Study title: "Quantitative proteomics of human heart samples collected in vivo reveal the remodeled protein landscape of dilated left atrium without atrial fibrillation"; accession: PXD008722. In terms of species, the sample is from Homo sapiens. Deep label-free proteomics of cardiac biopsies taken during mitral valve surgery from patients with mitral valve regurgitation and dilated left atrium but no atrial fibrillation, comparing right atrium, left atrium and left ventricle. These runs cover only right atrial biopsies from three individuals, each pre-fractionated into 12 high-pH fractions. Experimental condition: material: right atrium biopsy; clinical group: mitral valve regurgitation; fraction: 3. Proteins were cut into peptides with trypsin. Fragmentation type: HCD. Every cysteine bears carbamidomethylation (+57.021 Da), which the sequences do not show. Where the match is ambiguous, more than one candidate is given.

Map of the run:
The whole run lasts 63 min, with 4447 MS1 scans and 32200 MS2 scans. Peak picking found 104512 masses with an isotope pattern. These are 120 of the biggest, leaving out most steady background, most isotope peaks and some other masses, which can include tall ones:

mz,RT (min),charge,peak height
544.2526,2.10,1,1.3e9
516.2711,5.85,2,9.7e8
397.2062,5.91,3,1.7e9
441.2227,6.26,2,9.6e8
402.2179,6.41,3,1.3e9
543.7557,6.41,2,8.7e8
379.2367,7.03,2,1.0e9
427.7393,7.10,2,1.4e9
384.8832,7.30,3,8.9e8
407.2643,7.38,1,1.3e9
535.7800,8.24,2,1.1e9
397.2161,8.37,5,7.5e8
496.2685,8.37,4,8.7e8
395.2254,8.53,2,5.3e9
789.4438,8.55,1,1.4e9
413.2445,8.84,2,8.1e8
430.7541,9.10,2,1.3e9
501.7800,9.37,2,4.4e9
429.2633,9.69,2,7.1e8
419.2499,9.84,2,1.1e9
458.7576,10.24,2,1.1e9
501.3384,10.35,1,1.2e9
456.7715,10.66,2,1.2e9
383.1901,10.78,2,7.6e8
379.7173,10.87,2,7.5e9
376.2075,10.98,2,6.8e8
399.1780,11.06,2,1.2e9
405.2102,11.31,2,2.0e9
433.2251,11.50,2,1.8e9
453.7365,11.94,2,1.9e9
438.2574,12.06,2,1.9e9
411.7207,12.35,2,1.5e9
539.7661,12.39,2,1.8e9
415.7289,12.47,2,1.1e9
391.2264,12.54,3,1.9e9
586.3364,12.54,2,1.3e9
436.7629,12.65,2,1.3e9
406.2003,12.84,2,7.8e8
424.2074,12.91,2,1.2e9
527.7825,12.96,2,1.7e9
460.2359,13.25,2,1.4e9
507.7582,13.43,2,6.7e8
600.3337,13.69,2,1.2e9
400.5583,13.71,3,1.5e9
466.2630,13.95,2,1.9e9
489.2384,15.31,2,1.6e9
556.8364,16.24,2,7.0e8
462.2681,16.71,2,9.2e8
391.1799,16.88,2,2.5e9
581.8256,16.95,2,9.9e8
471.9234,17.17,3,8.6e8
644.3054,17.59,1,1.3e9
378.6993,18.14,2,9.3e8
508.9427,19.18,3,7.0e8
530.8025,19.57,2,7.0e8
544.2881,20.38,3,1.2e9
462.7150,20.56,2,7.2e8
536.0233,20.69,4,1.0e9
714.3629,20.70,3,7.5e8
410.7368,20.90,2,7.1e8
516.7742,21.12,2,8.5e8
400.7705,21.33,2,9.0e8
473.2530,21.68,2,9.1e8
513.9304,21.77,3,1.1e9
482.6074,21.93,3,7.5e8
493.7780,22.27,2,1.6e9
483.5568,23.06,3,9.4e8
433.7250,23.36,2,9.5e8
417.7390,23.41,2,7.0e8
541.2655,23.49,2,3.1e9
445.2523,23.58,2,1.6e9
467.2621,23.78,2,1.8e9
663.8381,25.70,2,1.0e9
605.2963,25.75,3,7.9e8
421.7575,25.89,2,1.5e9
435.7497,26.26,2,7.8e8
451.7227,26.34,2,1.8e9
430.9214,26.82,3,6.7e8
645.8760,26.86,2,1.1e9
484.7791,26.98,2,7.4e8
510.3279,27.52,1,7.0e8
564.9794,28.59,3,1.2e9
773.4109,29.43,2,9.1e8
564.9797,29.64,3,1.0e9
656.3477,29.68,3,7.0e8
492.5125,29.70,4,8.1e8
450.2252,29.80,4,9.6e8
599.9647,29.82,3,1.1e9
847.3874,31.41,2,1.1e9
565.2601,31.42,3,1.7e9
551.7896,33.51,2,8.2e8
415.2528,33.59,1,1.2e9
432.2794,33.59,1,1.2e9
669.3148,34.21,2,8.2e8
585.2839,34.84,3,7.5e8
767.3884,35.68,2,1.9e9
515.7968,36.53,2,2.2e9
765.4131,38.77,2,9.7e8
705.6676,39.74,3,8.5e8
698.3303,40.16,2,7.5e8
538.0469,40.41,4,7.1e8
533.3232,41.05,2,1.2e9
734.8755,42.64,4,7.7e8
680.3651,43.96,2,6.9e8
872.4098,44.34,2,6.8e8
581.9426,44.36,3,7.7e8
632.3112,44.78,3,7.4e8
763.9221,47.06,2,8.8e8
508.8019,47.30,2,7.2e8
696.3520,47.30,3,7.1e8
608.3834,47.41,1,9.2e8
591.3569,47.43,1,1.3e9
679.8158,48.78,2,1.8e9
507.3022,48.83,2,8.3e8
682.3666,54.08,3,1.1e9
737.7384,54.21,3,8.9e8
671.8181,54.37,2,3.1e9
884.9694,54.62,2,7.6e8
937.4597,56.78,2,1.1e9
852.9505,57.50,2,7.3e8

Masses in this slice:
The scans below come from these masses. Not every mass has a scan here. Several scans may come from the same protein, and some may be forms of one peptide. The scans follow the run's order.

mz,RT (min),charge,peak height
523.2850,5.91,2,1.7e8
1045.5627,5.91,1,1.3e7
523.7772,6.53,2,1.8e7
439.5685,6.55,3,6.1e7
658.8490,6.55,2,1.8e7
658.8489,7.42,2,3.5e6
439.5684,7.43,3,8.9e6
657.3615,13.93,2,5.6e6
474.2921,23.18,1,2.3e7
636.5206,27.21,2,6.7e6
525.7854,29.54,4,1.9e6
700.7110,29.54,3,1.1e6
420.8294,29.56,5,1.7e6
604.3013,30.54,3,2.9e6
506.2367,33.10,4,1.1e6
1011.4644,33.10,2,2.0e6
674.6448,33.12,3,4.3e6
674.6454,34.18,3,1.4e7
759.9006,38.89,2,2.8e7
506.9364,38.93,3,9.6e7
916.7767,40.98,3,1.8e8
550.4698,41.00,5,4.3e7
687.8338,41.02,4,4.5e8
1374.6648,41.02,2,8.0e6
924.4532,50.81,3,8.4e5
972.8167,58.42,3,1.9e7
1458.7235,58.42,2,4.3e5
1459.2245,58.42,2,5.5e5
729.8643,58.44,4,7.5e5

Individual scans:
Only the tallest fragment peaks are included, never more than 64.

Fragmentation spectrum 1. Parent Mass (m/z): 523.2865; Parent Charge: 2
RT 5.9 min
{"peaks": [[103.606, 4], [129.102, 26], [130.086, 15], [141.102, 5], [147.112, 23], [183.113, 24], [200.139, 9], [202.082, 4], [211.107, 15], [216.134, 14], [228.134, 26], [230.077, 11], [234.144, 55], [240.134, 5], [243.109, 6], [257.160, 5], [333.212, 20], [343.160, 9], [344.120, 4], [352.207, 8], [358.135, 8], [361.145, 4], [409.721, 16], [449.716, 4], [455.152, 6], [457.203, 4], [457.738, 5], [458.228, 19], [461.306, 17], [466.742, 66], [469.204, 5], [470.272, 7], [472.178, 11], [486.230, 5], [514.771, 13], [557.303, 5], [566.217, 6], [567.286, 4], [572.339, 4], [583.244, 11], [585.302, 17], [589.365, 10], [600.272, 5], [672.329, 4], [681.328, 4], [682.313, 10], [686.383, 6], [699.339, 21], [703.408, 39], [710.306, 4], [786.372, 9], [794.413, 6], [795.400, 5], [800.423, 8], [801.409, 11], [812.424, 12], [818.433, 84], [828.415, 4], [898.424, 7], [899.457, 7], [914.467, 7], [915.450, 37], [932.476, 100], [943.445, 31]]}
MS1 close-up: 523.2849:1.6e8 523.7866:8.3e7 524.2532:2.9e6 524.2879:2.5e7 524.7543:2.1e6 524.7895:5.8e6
Proposed peptide: INDNQKVSK
P(correct): 99%
Protein: Troponin T, cardiac muscle (TNNT2, P45379)
Identified fragments: 147.112 y1 +K | 234.144 y2 +S | 333.212 y3 +V | 461.306 y4 +K | 589.365 y5 +Q | 703.408 y6 +N | 352.207 y6++ | 818.433 y7 +D | 409.721 y7++ | 932.476 y8 +N | 466.742 y8++ | 228.134 b2 +IN | 343.160 b3 +D | 457.203 b4 +N | 812.424 b7 +QKV | 899.457 b8 +S | 129.102 y1-H2O | 130.086 y1-NH3 | 216.134 y2-H2O | 572.339 y5-NH3 | 686.383 y6-NH3 | 800.423 y7-H2O | 801.409 y7-NH3 | 914.467 y8-H2O | 915.450 y8-NH3 | 457.738 y8-H2O++ | 458.228 y8-NH3++ | 211.107 b2-NH3 | 794.413 b7-H2O | 795.400 b7-NH3 | 200.139 a2 | 514.771 precursor-NH3++ | 202.082 internal ND-CO | 230.077 internal ND | 243.109 internal NQ | 257.160 internal QK | 344.120 internal NDN | 358.135 internal DNQ | 470.272 internal NQKV | 472.178 internal NDNQ | 486.230 internal DNQK

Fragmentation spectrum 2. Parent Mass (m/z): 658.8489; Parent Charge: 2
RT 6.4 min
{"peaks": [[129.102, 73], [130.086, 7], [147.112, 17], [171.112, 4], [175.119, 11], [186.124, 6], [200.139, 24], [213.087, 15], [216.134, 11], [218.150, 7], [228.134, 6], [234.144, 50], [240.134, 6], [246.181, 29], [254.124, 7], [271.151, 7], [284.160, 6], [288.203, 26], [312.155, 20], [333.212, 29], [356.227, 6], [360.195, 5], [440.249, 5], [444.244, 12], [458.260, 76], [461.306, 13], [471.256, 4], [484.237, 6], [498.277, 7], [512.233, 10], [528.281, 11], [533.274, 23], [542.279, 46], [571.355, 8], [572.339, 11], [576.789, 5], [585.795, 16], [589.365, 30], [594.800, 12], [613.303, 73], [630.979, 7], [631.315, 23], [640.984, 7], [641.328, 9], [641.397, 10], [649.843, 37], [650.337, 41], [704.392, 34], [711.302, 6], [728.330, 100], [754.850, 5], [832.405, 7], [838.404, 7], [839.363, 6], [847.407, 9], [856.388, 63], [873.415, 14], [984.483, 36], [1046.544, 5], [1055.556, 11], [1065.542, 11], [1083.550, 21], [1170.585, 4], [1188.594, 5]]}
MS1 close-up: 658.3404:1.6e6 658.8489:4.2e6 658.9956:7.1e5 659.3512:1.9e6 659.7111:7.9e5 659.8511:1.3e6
Relative to scan 1, this peptide measures about 271.12 Da heavier. Recurring here: scan 1's y1, y2, y3, y4 and y5. Shifted by that mass: that scan's b4 to 728.330 (b6 here), b7 to 1083.550 (b9 here), b8 to 1170.585 (b10 here).
Proposed peptide: NRINDN[Deamidated]QKVSK
P(correct): 99%
Protein: Troponin T, cardiac muscle (TNNT2, P45379)
Identified fragments: 147.112 y1 +K | 234.144 y2 +S | 333.212 y3 +V | 461.306 y4 +K | 589.365 y5 +Q | 704.392 y6 +N[Deamidated] | 1046.544 y9 +IND | 271.151 b2 +NR | 498.277 b4 +IN | 613.303 b5 +D | 728.330 b6 +N[Deamidated] | 856.388 b7 +Q | 984.483 b8 +K | 1083.550 b9 +V | 542.279 b9++ | 1170.585 b10 +S | 585.795 b10++ | 129.102 y1-H2O | 130.086 y1-NH3 | 216.134 y2-H2O | 571.355 y5-H2O | 572.339 y5-NH3 | 254.124 b2-NH3 | 711.302 b6-NH3 | 839.363 b7-NH3 | 484.237 b8-NH3++ | 1065.542 b9-H2O | 533.274 b9-H2O++ | 576.789 b10-H2O++ | 1055.556 a9 | 649.843 precursor-H2O++ | 650.337 precursor-NH3++ | 200.139 internal IN-CO | 228.134 internal IN | 356.227 internal QKV | 471.256 internal N[Deamidated]QKV

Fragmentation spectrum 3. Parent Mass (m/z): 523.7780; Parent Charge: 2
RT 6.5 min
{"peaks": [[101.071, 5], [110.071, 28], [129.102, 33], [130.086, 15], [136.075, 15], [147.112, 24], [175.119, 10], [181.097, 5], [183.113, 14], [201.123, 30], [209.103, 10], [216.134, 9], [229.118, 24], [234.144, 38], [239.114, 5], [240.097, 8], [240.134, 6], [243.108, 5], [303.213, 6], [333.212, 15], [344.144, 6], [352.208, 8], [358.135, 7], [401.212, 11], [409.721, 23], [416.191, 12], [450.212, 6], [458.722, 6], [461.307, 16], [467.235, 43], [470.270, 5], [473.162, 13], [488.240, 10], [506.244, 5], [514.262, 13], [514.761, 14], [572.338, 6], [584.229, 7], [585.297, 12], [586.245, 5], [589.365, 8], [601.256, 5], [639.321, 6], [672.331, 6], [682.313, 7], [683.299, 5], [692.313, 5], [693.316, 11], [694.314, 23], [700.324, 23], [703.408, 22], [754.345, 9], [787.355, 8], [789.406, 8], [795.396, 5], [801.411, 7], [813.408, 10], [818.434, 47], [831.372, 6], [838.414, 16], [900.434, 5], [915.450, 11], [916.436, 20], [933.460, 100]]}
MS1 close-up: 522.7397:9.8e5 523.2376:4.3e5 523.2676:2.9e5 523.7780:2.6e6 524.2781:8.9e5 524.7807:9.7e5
Relative to scan 1, the neutral mass is about 0.98 Da heavier. The peaks in common include scan 1's y2, y3, y4, y5, y6, y6++, y7 and y7++. Moved by the same mass: that scan's b2 to 229.118, b3 to 344.144, b7 to 813.408, b8 to 900.434, y8 to 933.460.
Proposed peptide: IN[Deamidated]DNQKVSK
P(correct): 99%
Protein: Troponin T, cardiac muscle (TNNT2, P45379)
Identified fragments: 147.112 y1 +K | 234.144 y2 +S | 333.212 y3 +V | 461.307 y4 +K | 589.365 y5 +Q | 703.408 y6 +N | 352.208 y6++ | 818.434 y7 +D | 409.721 y7++ | 933.460 y8 +N[Deamidated] | 467.235 y8++ | 229.118 b2 +IN[Deamidated] | 344.144 b3 +D | 586.245 b5 +NQ | 813.408 b7 +KV | 900.434 b8 +S | 129.102 y1-H2O | 130.086 y1-NH3 | 216.134 y2-H2O | 572.338 y5-NH3 | 801.411 y7-NH3 | 401.212 y7-NH3++ | 915.450 y8-H2O | 916.436 y8-NH3 | 458.722 y8-NH3++ | 795.396 b7-H2O | 201.123 a2 | 243.108 internal NQ | 358.135 internal DNQ | 470.270 internal NQKV | 473.162 internal N[Deamidated]DNQ | 101.071 imm. Q

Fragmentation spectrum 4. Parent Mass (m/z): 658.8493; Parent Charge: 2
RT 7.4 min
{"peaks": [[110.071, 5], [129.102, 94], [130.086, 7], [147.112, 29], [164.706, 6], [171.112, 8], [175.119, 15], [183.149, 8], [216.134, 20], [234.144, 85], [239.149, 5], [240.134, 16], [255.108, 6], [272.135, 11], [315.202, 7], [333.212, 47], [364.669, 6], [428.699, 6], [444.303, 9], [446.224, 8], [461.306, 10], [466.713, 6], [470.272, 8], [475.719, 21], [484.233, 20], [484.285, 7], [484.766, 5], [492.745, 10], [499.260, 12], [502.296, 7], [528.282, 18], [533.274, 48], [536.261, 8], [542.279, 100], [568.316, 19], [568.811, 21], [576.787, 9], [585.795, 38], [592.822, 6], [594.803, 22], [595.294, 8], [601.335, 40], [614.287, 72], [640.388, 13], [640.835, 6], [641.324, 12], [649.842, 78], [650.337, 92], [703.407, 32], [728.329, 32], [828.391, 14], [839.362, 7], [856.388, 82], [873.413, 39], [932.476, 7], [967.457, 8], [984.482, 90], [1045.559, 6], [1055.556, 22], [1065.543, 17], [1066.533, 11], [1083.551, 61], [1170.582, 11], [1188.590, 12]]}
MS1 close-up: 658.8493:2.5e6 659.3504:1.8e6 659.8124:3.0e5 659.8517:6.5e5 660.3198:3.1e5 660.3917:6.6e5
The same precursor as scan 2. A modification may sit on another residue here, which would move the fragments between the two sites. Shared peaks include that scan's b9, b9++, b10, b10++, y1, y2, y3 and y4.
Proposed peptide: N[Deamidated]RINDNQKVSK
P(correct): 99%
Protein: Troponin T, cardiac muscle (TNNT2, P45379)
Identified fragments: 147.112 y1 +K | 234.144 y2 +S | 333.212 y3 +V | 461.306 y4 +K | 703.407 y6 +NQ | 932.476 y8 +ND | 1045.559 y9 +I | 601.335 y10++ +R | 272.135 b2 +N[Deamidated]R | 499.260 b4 +IN | 614.287 b5 +D | 728.329 b6 +N | 364.669 b6++ | 856.388 b7 +Q | 428.699 b7++ | 984.482 b8 +K | 492.745 b8++ | 1083.551 b9 +V | 542.279 b9++ | 1170.582 b10 +S | 585.795 b10++ | 129.102 y1-H2O | 130.086 y1-NH3 | 216.134 y2-H2O | 315.202 y3-H2O | 592.822 y10-NH3++ | 255.108 b2-NH3 | 839.362 b7-NH3 | 967.457 b8-NH3 | 484.233 b8-NH3++ | 1065.543 b9-H2O | 1066.533 b9-NH3 | 533.274 b9-H2O++ | 576.787 b10-H2O++ | 828.391 a7 | 1055.556 a9 | 649.842 precursor-H2O++ | 650.337 precursor-NH3++ | 470.272 internal NQKV

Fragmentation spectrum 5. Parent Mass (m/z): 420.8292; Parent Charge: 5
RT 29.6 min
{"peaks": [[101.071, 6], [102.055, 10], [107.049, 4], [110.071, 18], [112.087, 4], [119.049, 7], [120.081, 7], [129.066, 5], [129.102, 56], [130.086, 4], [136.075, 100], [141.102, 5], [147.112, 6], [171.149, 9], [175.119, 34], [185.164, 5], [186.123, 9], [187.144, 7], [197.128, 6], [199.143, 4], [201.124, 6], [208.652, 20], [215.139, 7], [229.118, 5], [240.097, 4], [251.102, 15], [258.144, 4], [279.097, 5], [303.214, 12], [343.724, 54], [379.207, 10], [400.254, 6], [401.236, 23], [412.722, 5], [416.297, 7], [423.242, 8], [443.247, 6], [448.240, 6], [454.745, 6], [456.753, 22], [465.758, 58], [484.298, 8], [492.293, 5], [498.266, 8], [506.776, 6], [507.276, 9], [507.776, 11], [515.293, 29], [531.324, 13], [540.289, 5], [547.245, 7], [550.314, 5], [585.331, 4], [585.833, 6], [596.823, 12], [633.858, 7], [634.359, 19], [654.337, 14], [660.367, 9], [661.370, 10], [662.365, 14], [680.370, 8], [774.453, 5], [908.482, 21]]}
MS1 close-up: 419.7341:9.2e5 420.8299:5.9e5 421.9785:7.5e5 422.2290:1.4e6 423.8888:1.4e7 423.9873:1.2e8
Proposed peptide: IQHLSTIDYVEDGKGIRR
P(correct): 99%
Protein: FERM domain-containing protein 8 (FRMD8, Q9BZ67)
Identified fragments: 175.119 y1 +R | 343.724 y6++ | 401.236 y7++ +D | 465.758 y8++ +E | 515.293 y9++ +V | 596.823 y10++ +Y | 654.337 y11++ +D | 379.207 b3 +IQH | 492.293 b4 +L | 680.370 b6 +ST | 908.482 b8 +ID | 454.745 b8++ | 484.298 y4-NH3 | 456.753 y8-H2O++ | 506.776 y9-NH3++ | 662.365 b6-H2O | 186.123 internal GK | 187.144 internal TI-CO | 197.128 internal TI-H2O | 201.124 internal LS | 215.139 internal TI | 229.118 internal ID | 251.102 internal DY-CO | 279.097 internal DY | 101.071 imm. Q | 102.055 imm. E | 110.071 imm. H | 112.087 imm. R-NH3 | 136.075 imm. Y

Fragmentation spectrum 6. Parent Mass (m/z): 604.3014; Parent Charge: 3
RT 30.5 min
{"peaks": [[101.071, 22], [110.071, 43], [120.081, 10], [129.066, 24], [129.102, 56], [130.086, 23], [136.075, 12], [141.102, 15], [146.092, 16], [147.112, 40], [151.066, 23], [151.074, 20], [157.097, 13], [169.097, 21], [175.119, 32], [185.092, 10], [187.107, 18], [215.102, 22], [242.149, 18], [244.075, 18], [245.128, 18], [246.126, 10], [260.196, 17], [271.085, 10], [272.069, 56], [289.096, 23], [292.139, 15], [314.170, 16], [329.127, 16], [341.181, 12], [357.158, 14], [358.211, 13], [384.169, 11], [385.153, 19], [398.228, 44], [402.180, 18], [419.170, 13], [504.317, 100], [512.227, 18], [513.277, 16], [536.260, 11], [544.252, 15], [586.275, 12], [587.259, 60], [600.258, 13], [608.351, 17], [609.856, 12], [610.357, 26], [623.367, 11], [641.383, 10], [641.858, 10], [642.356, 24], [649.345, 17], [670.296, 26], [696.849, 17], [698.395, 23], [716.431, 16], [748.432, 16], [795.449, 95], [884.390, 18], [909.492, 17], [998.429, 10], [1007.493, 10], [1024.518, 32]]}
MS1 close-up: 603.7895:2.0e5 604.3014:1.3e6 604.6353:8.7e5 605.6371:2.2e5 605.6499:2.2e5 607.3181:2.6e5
Proposed peptide: QCIQTGVDNPGHPFIK
P(correct): 99%
Protein: Creatine kinase S-type, mitochondrial (CKMT2, P17540) (or a close relative)
Identified fragments: 147.112 y1 +K | 260.196 y2 +I | 504.317 y4 +PF | 698.395 y6 +GH | 795.449 y7 +P | 398.228 y7++ | 909.492 y8 +N | 1024.518 y9 +D | 289.096 b2 +QC | 402.180 b3 +I | 129.102 y1-H2O | 130.086 y1-NH3 | 1007.493 y9-NH3 | 696.849 y13-NH3++ | 271.085 b2-H2O | 272.069 b2-NH3 | 384.169 b3-H2O | 385.153 b3-NH3 | 512.227 b4-H2O | 670.296 b6-H2O | 884.390 b8-H2O | 998.429 b9-H2O | 101.071 a1 | 157.097 internal GV | 187.107 internal VD-CO | 215.102 internal VD | 242.149 internal IQ | 245.128 internal PF | 292.139 internal PGH | 358.211 internal PFI | 536.260 internal PGHPF | 649.345 internal PGHPFI | 110.071 imm. H | 120.081 imm. F

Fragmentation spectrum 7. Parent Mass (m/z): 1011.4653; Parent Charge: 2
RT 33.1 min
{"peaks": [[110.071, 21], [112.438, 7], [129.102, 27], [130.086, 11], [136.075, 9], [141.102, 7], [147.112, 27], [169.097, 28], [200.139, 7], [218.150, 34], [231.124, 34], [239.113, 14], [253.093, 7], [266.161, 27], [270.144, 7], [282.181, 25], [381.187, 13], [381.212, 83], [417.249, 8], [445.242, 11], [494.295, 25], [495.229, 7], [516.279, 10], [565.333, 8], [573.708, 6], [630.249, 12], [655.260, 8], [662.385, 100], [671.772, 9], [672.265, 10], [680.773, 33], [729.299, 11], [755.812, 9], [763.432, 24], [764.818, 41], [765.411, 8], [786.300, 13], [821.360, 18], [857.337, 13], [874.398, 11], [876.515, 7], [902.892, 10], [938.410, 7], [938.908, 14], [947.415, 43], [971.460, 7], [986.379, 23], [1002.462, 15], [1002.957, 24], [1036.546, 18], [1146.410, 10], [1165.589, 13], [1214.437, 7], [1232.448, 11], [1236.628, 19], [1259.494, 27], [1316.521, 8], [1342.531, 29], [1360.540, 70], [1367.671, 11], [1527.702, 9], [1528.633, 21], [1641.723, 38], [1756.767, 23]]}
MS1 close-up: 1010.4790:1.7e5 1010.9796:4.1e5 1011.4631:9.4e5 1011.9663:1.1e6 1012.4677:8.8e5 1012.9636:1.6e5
Proposed peptide: KHNN[Deamidated]CMAECLTPAIYAK
P(correct): 85%
Lower-ranked matches: KHN[Deamidated]NCMAECLTPAIYAK (10%)
The doubt is over which residue is modified.
Protein: Creatine kinase S-type, mitochondrial (CKMT2, P17540)
Identified fragments (best match): 147.112 y1 +K | 218.150 y2 +A | 381.212 y3 +Y | 494.295 y4 +I | 565.333 y5 +A | 662.385 y6 +P | 763.432 y7 +T | 876.515 y8 +L | 1036.546 y9 +C | 1165.589 y10 +E | 1236.628 y11 +A | 1367.671 y12 +M | 1527.702 y13 +C | 1756.767 y15 +NN[Deamidated] | 947.415 y16++ +H | 266.161 b2 +KH | 495.229 b4 +NN[Deamidated] | 655.260 b5 +C | 786.300 b6 +M | 857.337 b7 +A | 986.379 b8 +E | 1146.410 b9 +C | 573.708 b9++ | 1259.494 b10 +L | 630.249 b10++ | 1360.540 b11 +T | 680.773 b11++ | 729.299 b12++ +P | 1528.633 b13 +A | 764.818 b13++ | 1641.723 b14 +I | 821.360 b14++ | 902.892 b15++ +Y | 938.410 b16++ +A | 129.102 y1-H2O | 130.086 y1-NH3 | 200.139 y2-H2O | 938.908 y16-NH3++ | 1342.531 b11-H2O | 671.772 b11-H2O++ | 672.265 b11-NH3++ | 755.812 b13-H2O++ | 1002.462 precursor-H2O++ | 1002.957 precursor-NH3++ | 141.102 internal PA-CO | 169.097 internal PA | 270.144 internal TPA | 282.181 internal PAI | 445.242 internal PAIY | 516.279 internal PAIYA | 110.071 imm. H | 136.075 imm. Y

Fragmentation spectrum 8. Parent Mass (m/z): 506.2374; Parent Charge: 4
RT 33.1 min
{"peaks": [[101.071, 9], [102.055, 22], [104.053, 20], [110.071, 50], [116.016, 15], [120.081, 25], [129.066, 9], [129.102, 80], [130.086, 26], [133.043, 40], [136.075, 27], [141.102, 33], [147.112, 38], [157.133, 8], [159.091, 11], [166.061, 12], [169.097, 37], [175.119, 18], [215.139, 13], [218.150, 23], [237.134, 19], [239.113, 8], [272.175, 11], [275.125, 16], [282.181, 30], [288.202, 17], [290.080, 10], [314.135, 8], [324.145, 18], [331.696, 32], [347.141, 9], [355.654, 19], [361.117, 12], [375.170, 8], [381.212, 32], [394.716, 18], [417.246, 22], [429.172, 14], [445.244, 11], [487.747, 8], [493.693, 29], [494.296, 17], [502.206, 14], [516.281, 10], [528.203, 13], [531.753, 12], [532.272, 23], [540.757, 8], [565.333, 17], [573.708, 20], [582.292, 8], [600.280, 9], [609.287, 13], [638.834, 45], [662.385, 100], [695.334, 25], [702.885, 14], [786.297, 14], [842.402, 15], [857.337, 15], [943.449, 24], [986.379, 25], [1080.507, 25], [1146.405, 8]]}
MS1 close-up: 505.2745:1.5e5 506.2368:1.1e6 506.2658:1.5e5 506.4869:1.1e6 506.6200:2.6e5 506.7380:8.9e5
The same neutral mass as scan 7, at another charge and at about the same time. The peaks in common include that scan's b9, b9++, y1, y2, y3, y4, y5 and y6.
Proposed peptide: KHNN[Deamidated]CMAECLTPAIYAK
P(correct): 50%
Lower-ranked matches: KHN[Deamidated]NCMAECLTPAIYAK (45%)
The doubt is over which residue is modified.
Protein: Creatine kinase S-type, mitochondrial (CKMT2, P17540)
Identified fragments (best match): 147.112 y1 +K | 218.150 y2 +A | 381.212 y3 +Y | 494.296 y4 +I | 565.333 y5 +A | 662.385 y6 +P | 331.696 y6++ | 786.297 b6 | 857.337 b7 +A | 429.172 b7++ | 986.379 b8 +E | 493.693 b8++ | 1146.405 b9 +C | 573.708 b9++ | 129.102 y1-H2O | 130.086 y1-NH3 | 239.113 b4-H2O++ | 282.181 internal PAI | 361.117 internal AEC | 375.170 internal CLT | 445.244 internal PAIY | 516.281 internal PAIYA | 102.055 imm. E | 104.053 imm. M | 110.071 imm. H | 133.043 imm. C(cam) | 136.075 imm. Y

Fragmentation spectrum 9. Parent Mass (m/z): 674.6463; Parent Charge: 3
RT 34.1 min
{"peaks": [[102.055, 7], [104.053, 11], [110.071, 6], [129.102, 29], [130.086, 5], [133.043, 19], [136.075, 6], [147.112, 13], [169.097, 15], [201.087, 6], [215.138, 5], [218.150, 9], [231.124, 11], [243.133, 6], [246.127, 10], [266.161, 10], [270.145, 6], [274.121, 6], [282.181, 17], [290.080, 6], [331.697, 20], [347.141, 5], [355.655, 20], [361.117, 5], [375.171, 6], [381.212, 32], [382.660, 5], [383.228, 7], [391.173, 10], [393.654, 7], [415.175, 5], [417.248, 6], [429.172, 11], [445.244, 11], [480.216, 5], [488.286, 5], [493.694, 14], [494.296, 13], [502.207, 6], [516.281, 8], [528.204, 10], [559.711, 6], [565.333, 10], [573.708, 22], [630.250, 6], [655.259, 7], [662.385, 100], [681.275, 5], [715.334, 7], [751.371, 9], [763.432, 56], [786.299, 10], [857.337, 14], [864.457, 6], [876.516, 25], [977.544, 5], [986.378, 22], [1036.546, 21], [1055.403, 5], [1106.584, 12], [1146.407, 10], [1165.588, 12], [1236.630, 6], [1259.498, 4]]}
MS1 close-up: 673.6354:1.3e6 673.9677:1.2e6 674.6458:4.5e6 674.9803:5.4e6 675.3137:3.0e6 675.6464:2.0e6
Proposed peptide: KHN[Deamidated]NCMAECLTPAIYAK
P(correct): 50%
Lower-ranked matches: KHNN[Deamidated]CMAECLTPAIYAK (50%)
The doubt is over which residue is modified.
Protein: Creatine kinase S-type, mitochondrial (CKMT2, P17540)
Identified fragments (best match): 147.112 y1 +K | 218.150 y2 +A | 381.212 y3 +Y | 494.296 y4 +I | 565.333 y5 +A | 662.385 y6 +P | 331.697 y6++ | 763.432 y7 +T | 876.516 y8 +L | 1036.546 y9 +C | 1165.588 y10 +E | 1236.630 y11 +A | 266.161 b2 +KH | 655.259 b5 +N[Deamidated]NC | 786.299 b6 +M | 393.654 b6++ | 857.337 b7 +A | 429.172 b7++ | 986.378 b8 +E | 493.694 b8++ | 1146.407 b9 +C | 573.708 b9++ | 1259.498 b10 +L | 630.250 b10++ | 129.102 y1-H2O | 130.086 y1-NH3 | 169.097 internal PA | 201.087 internal AE | 215.138 internal LT | 246.127 internal CL-CO | 270.145 internal TPA | 274.121 internal CL | 282.181 internal PAI | 290.080 internal EC | 361.117 internal AEC | 375.171 internal CLT | 383.228 internal LTPA | 445.244 internal PAIY | 516.281 internal PAIYA | 102.055 imm. E | 104.053 imm. M | 110.071 imm. H | 133.043 imm. C(cam) | 136.075 imm. Y

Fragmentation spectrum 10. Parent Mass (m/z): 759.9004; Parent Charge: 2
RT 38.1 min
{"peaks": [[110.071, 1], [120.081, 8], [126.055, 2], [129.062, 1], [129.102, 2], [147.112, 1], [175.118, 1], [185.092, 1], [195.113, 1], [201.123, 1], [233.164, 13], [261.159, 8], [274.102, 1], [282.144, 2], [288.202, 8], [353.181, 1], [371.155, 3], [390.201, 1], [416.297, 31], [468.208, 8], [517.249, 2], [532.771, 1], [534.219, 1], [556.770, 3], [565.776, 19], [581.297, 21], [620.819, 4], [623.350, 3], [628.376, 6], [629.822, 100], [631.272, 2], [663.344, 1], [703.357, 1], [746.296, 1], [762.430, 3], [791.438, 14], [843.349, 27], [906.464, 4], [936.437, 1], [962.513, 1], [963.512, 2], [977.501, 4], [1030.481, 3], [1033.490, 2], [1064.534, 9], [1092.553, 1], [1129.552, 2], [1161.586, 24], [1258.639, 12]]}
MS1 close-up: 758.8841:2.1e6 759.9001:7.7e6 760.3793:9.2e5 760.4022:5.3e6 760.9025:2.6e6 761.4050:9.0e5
Proposed peptide: LFPPSADYPDLRK
P(correct): 99%
Protein: Creatine kinase S-type, mitochondrial (CKMT2, P17540)
Identified fragments: 147.112 y1 +K | 416.297 y3 +LR | 628.376 y5 +PD | 791.438 y6 +Y | 906.464 y7 +D | 977.501 y8 +A | 1064.534 y9 +S | 532.771 y9++ | 1161.586 y10 +P | 581.297 y10++ | 1258.639 y11 +P | 629.822 y11++ | 703.357 y12++ +F | 261.159 b2 +LF | 129.102 y1-H2O | 620.819 y11-H2O++ | 233.164 a2 | 185.092 internal PS | 195.113 internal PP | 274.102 internal SAD | 282.144 internal PPS | 353.181 internal PPSA | 371.155 internal PSAD | 468.208 internal PPSAD | 534.219 internal PSADY | 631.272 internal PPSADY | 120.081 imm. F

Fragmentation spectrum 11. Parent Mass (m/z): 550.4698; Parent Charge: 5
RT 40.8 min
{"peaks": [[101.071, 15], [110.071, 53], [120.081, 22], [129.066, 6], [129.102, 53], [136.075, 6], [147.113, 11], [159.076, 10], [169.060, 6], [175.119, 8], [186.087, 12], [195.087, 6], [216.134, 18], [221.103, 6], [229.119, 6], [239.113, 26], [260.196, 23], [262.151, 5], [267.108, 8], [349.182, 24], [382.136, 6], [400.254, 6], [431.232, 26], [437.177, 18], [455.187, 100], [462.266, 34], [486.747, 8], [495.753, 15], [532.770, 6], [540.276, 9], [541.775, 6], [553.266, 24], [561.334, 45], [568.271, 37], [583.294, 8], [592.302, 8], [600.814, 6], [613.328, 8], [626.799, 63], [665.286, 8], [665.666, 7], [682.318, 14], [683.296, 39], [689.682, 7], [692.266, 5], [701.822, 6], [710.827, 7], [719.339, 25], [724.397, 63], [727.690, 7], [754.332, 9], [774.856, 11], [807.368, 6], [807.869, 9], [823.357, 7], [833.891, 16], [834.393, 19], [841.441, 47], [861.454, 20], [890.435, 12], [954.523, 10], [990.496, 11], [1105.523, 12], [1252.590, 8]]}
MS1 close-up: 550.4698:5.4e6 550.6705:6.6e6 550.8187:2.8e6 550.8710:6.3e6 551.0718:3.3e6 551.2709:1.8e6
Proposed peptide: HTTDLDASKITQGQFDEHYVLSSR
P(correct): 99%
Protein: Creatine kinase S-type, mitochondrial (CKMT2, P17540)
Identified fragments: 175.119 y1 +R | 262.151 y2 +S | 349.182 y3 +S | 462.266 y4 +L | 561.334 y5 +V | 724.397 y6 +Y | 861.454 y7 +H | 431.232 y7++ | 990.496 y8 +E | 495.753 y8++ | 1105.523 y9 +D | 553.266 y9++ | 1252.590 y10 +F | 626.799 y10++ | 719.339 y12++ +GQ | 833.891 y14++ +TQ | 890.435 y15++ +I | 665.666 y17+++ +SK | 727.690 y19+++ +DA | 239.113 b2 +HT | 455.187 b4 +TD | 568.271 b5 +L | 683.296 b6 +D | 754.332 b7 +A | 541.775 b10++ +SKI | 592.302 b11++ +T | 486.747 y8-H2O++ | 682.318 y11-NH3++ | 710.827 y12-NH3++ | 774.856 y13-NH3++ | 221.103 b2-H2O | 437.177 b4-H2O | 665.286 b6-H2O | 823.357 b8-H2O | 532.770 b10-H2O++ | 583.294 b11-H2O++ | 540.276 a5 | 159.076 internal AS | 186.087 internal QG | 216.134 internal SK | 229.119 internal DL | 267.108 internal EH | 382.136 internal DEH | 400.254 internal ASKI | 101.071 imm. Q | 110.071 imm. H | 120.081 imm. F | 136.075 imm. Y | 834.393 y14++ M+1

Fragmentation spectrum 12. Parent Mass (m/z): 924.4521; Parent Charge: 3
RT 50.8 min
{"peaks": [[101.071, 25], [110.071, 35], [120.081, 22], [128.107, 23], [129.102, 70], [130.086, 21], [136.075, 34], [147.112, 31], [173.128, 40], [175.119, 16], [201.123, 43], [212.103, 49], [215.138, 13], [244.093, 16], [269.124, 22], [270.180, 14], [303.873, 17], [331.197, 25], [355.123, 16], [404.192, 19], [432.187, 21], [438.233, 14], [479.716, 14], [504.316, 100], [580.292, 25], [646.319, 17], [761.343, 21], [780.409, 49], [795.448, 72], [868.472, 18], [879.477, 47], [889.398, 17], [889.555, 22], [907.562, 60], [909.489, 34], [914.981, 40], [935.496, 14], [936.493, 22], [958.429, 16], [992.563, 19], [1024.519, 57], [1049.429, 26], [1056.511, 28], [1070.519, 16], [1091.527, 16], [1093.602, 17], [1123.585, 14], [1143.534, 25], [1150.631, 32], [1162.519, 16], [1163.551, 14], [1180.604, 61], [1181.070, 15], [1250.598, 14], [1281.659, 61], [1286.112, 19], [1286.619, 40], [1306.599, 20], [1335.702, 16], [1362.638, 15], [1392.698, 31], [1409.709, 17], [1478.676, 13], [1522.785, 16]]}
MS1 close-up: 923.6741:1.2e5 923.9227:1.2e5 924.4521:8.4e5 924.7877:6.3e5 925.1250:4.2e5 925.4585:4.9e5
Relative to scan 6, this peptide measures about 960.45 Da heavier. The peaks in common include that scan's y1, y4, y7, y8 and y9. Moved by the same mass: scan 6's b3 to 1362.638 (b12 here).
Proposed peptide: VTPNGYTLDQCIQTGVDNPGHPFIK
P(correct): 99%
Protein: Creatine kinase S-type, mitochondrial (CKMT2, P17540)
Identified fragments: 147.112 y1 +K | 504.316 y4 +PFI | 795.448 y7 +PGH | 909.489 y8 +N | 1024.519 y9 +D | 1123.585 y10 +V | 1180.604 y11 +G | 1281.659 y12 +T | 1409.709 y13 +Q | 1522.785 y14 +I | 1070.519 y19++ | 1286.112 y23++ | 201.123 b2 +VT | 1362.638 b12 | 129.102 y1-H2O | 130.086 y1-NH3 | 1392.698 y13-NH3 | 1143.534 y20-NH3++ | 173.128 a2 | 270.180 a3 | 212.103 internal PN | 215.138 internal TL | 244.093 internal DQ | 269.124 internal PNG | 432.187 internal PNGY | 646.319 internal PNGYTL | 101.071 imm. Q | 110.071 imm. H | 120.081 imm. F | 136.075 imm. Y | 1286.619 y23++ M+1

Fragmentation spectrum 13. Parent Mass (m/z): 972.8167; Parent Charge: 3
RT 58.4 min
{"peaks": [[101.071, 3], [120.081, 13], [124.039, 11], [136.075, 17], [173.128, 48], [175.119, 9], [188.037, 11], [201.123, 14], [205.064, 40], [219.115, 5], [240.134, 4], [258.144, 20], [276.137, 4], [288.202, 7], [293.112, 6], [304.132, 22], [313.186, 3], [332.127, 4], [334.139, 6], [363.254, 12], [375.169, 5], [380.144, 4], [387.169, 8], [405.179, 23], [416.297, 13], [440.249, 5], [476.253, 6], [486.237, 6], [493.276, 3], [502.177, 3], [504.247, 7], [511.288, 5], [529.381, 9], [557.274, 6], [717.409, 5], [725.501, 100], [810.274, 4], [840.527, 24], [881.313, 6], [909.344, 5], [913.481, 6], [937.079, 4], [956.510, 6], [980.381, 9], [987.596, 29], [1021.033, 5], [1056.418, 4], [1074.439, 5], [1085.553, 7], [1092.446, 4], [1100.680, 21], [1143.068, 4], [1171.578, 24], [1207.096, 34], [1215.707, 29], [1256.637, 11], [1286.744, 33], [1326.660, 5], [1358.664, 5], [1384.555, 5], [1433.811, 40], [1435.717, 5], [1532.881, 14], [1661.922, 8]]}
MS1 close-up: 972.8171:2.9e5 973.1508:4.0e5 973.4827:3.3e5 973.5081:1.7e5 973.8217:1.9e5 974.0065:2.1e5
Proposed peptide: TVGM[Oxidation]VAGDEESYEVFADLFDPVIKLR
P(correct): 99%
Protein: Creatine kinase S-type, mitochondrial (CKMT2, P17540)
Identified fragments: 175.119 y1 +R | 288.202 y2 +L | 416.297 y3 +K | 529.381 y4 +I | 725.501 y6 +PV | 363.254 y6++ | 840.527 y7 +D | 987.596 y8 +F | 1100.680 y9 +L | 1215.707 y10 +D | 1286.744 y11 +A | 1433.811 y12 +F | 717.409 y12++ | 1532.881 y13 +V | 1661.922 y14 +E | 956.510 y16++ +SY | 1021.033 y17++ +E | 1085.553 y18++ +E | 1143.068 y19++ +D | 1171.578 y20++ +G | 1207.096 y21++ +A | 1256.637 y22++ +V | 1358.664 y24++ +GM[Oxidation] | 201.123 b2 +TV | 258.144 b3 +G | 405.179 b4 +M[Oxidation] | 504.247 b5 +V | 1092.446 b11 | 1384.555 b13 +YE | 1326.660 y24-CH4SO++ | 240.134 b3-H2O | 387.169 b4-H2O | 440.249 b5-CH4SO | 486.237 b5-H2O | 511.288 b6-CH4SO | 557.274 b6-H2O | 1074.439 b11-H2O | 173.128 a2 | 476.253 a5 | 205.064 internal GM[Oxidation] | 293.112 internal YE | 304.132 internal VGM[Oxidation] | 334.139 internal FAD | 375.169 internal GM[Oxidation]VA | 380.144 internal ESY | 120.081 imm. F | 136.075 imm. Y

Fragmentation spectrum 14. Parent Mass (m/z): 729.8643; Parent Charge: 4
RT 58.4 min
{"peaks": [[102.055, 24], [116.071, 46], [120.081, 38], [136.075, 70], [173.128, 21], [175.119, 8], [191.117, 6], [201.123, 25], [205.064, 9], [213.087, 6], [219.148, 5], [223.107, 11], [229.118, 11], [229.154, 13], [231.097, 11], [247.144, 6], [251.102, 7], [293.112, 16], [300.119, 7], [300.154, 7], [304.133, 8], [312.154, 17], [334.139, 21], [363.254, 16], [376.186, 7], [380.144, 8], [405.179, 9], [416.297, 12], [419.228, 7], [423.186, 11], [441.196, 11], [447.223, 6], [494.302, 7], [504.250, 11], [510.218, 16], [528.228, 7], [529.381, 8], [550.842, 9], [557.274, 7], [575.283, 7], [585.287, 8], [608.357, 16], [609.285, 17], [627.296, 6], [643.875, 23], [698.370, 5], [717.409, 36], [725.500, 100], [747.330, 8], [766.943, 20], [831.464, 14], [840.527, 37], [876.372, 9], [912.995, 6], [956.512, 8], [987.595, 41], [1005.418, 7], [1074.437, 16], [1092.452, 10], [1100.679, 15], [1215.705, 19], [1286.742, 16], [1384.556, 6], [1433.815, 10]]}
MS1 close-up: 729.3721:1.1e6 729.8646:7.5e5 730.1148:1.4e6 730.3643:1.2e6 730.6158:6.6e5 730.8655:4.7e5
The same neutral mass as scan 13, at another charge and at about the same time. The peaks in common include that scan's y7, y8, y9, y10, y11, y12, y12++ and y16++.
Proposed peptide: TVGM[Oxidation]VAGDEESYEVFADLFDPVIKLR
P(correct): 99%
Protein: Creatine kinase S-type, mitochondrial (CKMT2, P17540)
Identified fragments: 175.119 y1 +R | 416.297 y3 +KL | 529.381 y4 +I | 725.500 y6 +PV | 363.254 y6++ | 840.527 y7 +D | 987.595 y8 +F | 494.302 y8++ | 1100.679 y9 +L | 550.842 y9++ | 1215.705 y10 +D | 608.357 y10++ | 1286.742 y11 +A | 643.875 y11++ | 1433.815 y12 +F | 717.409 y12++ | 766.943 y13++ +V | 831.464 y14++ +E | 912.995 y15++ +Y | 956.512 y16++ +S | 201.123 b2 +TV | 405.179 b4 +GM[Oxidation] | 504.250 b5 +V | 575.283 b6 +A | 747.330 b8 +GD | 876.372 b9 +E | 1005.418 b10 +E | 1092.452 b11 +S | 1384.556 b13 +YE | 557.274 b6-H2O | 1074.437 b11-H2O | 173.128 a2 | 205.064 internal GM[Oxidation] | 213.087 internal DP | 219.148 internal VF-CO | 223.107 internal SY-CO | 229.118 internal EV | 247.144 internal VF | 251.102 internal SY | 293.112 internal YE | 300.154 internal ADL | 304.133 internal VGM[Oxidation] | 312.154 internal DPV | 334.139 internal FAD | 376.186 internal EVF | 380.144 internal ESY | 447.223 internal EVFA | 102.055 imm. E | 120.081 imm. F | 136.075 imm. Y

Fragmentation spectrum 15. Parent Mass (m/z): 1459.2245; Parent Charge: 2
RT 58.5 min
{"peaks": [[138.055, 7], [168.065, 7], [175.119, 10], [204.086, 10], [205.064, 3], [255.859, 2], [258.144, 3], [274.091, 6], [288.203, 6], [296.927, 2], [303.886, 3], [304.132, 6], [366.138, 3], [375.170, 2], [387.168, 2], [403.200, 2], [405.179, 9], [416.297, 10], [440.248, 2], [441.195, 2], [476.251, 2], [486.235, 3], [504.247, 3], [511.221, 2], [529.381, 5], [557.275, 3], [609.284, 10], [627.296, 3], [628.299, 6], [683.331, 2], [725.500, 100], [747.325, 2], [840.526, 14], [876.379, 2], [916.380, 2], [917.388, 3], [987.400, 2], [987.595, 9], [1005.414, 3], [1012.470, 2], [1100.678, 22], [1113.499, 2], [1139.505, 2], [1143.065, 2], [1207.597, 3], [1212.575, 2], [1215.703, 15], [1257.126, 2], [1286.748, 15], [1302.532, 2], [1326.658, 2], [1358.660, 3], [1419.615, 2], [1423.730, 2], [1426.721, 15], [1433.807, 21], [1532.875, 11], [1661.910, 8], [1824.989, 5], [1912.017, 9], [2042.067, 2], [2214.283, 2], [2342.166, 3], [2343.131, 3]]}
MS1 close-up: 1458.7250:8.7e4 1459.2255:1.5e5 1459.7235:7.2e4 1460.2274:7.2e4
Proposed peptide: TVGM[Oxidation]VAGDEESYEVFADLFDPVIKLR via the M+1 peak
P(correct): 99%
Protein: Creatine kinase S-type, mitochondrial (CKMT2, P17540)
Identified fragments: 175.119 y1 +R | 288.203 y2 +L | 416.297 y3 +K | 529.381 y4 +I | 725.500 y6 +PV | 840.526 y7 +D | 987.595 y8 +F | 1100.678 y9 +L | 1215.703 y10 +D | 1286.748 y11 +A | 1433.807 y12 +F | 1532.875 y13 +V | 1661.910 y14 +E | 1824.989 y15 +Y | 1912.017 y16 +S | 1143.065 y19++ +DEE | 2342.166 y20 +G | 1358.660 y24++ | 258.144 b3 +TVG | 405.179 b4 +M[Oxidation] | 504.247 b5 +V | 747.325 b8 +AGD | 876.379 b9 +E | 1005.414 b10 +E | 1326.658 y24-CH4SO++ | 387.168 b4-H2O | 440.248 b5-CH4SO | 486.235 b5-H2O | 557.275 b6-H2O | 683.331 b8-CH4SO | 987.400 b10-H2O | 1419.615 b14-CH4SO | 476.251 a5 | 1426.721 precursor-CH4SO++ | 205.064 internal GM[Oxidation] | 304.132 internal VGM[Oxidation] | 375.170 internal GM[Oxidation]VA | 403.200 internal VGM[Oxidation]V

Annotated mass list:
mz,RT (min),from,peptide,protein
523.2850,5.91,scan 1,INDNQKVSK,TNNT2
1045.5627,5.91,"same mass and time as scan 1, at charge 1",INDNQKVSK,TNNT2
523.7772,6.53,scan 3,IN[Deamidated]DNQKVSK,TNNT2
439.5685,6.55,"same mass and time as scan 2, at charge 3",NRINDN[Deamidated]QKVSK,TNNT2
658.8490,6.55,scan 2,NRINDN[Deamidated]QKVSK,TNNT2
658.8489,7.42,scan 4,N[Deamidated]RINDNQKVSK,TNNT2
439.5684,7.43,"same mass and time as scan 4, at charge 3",N[Deamidated]RINDNQKVSK,TNNT2
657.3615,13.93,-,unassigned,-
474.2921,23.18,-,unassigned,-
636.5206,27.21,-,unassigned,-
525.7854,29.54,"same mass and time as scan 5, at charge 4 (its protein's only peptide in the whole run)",IQHLSTIDYVEDGKGIRR,FRMD8 (rests on one peptide)
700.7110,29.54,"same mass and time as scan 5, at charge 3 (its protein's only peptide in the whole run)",IQHLSTIDYVEDGKGIRR,FRMD8 (rests on one peptide)
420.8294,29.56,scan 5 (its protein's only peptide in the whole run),IQHLSTIDYVEDGKGIRR,FRMD8 (rests on one peptide)
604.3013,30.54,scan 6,QCIQTGVDNPGHPFIK,CKMT2 (or a close relative)
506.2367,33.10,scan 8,KHNN[Deamidated]CMAECLTPAIYAK (site uncertain),CKMT2
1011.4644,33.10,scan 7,KHNN[Deamidated]CMAECLTPAIYAK (site uncertain),CKMT2
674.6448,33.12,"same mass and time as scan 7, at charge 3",KHNN[Deamidated]CMAECLTPAIYAK (site uncertain),CKMT2
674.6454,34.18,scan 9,KHN[Deamidated]NCMAECLTPAIYAK (site uncertain),CKMT2
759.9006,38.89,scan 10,LFPPSADYPDLRK,CKMT2
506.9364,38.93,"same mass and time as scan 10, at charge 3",LFPPSADYPDLRK,CKMT2
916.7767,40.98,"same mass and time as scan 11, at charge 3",HTTDLDASKITQGQFDEHYVLSSR,CKMT2
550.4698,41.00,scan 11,HTTDLDASKITQGQFDEHYVLSSR,CKMT2
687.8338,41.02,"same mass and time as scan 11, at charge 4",HTTDLDASKITQGQFDEHYVLSSR,CKMT2
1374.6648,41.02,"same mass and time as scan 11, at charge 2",HTTDLDASKITQGQFDEHYVLSSR,CKMT2
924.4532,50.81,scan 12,VTPNGYTLDQCIQTGVDNPGHPFIK,CKMT2
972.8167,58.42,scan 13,TVGM[Oxidation]VAGDEESYEVFADLFDPVIKLR,CKMT2
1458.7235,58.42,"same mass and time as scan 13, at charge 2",TVGM[Oxidation]VAGDEESYEVFADLFDPVIKLR,CKMT2
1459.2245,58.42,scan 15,TVGM[Oxidation]VAGDEESYEVFADLFDPVIKLR via the M+1 peak,CKMT2
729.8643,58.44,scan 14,TVGM[Oxidation]VAGDEESYEVFADLFDPVIKLR,CKMT2

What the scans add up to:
- Scans 1, 2, 3 and 4: 2 peptides of Troponin T, cardiac muscle (TNNT2, P45379). These scans cover residues 276-286 of its 298 residues.
- Scans 6, 7, 8, 9, 10, 11, 12, 13, 14 and 15: 6 peptides of Creatine kinase S-type, mitochondrial (CKMT2, P17540). These scans cover residues 47-75, 80-130 and 141-164 of its 419 residues. 1 of the peptides could also come from a close relative.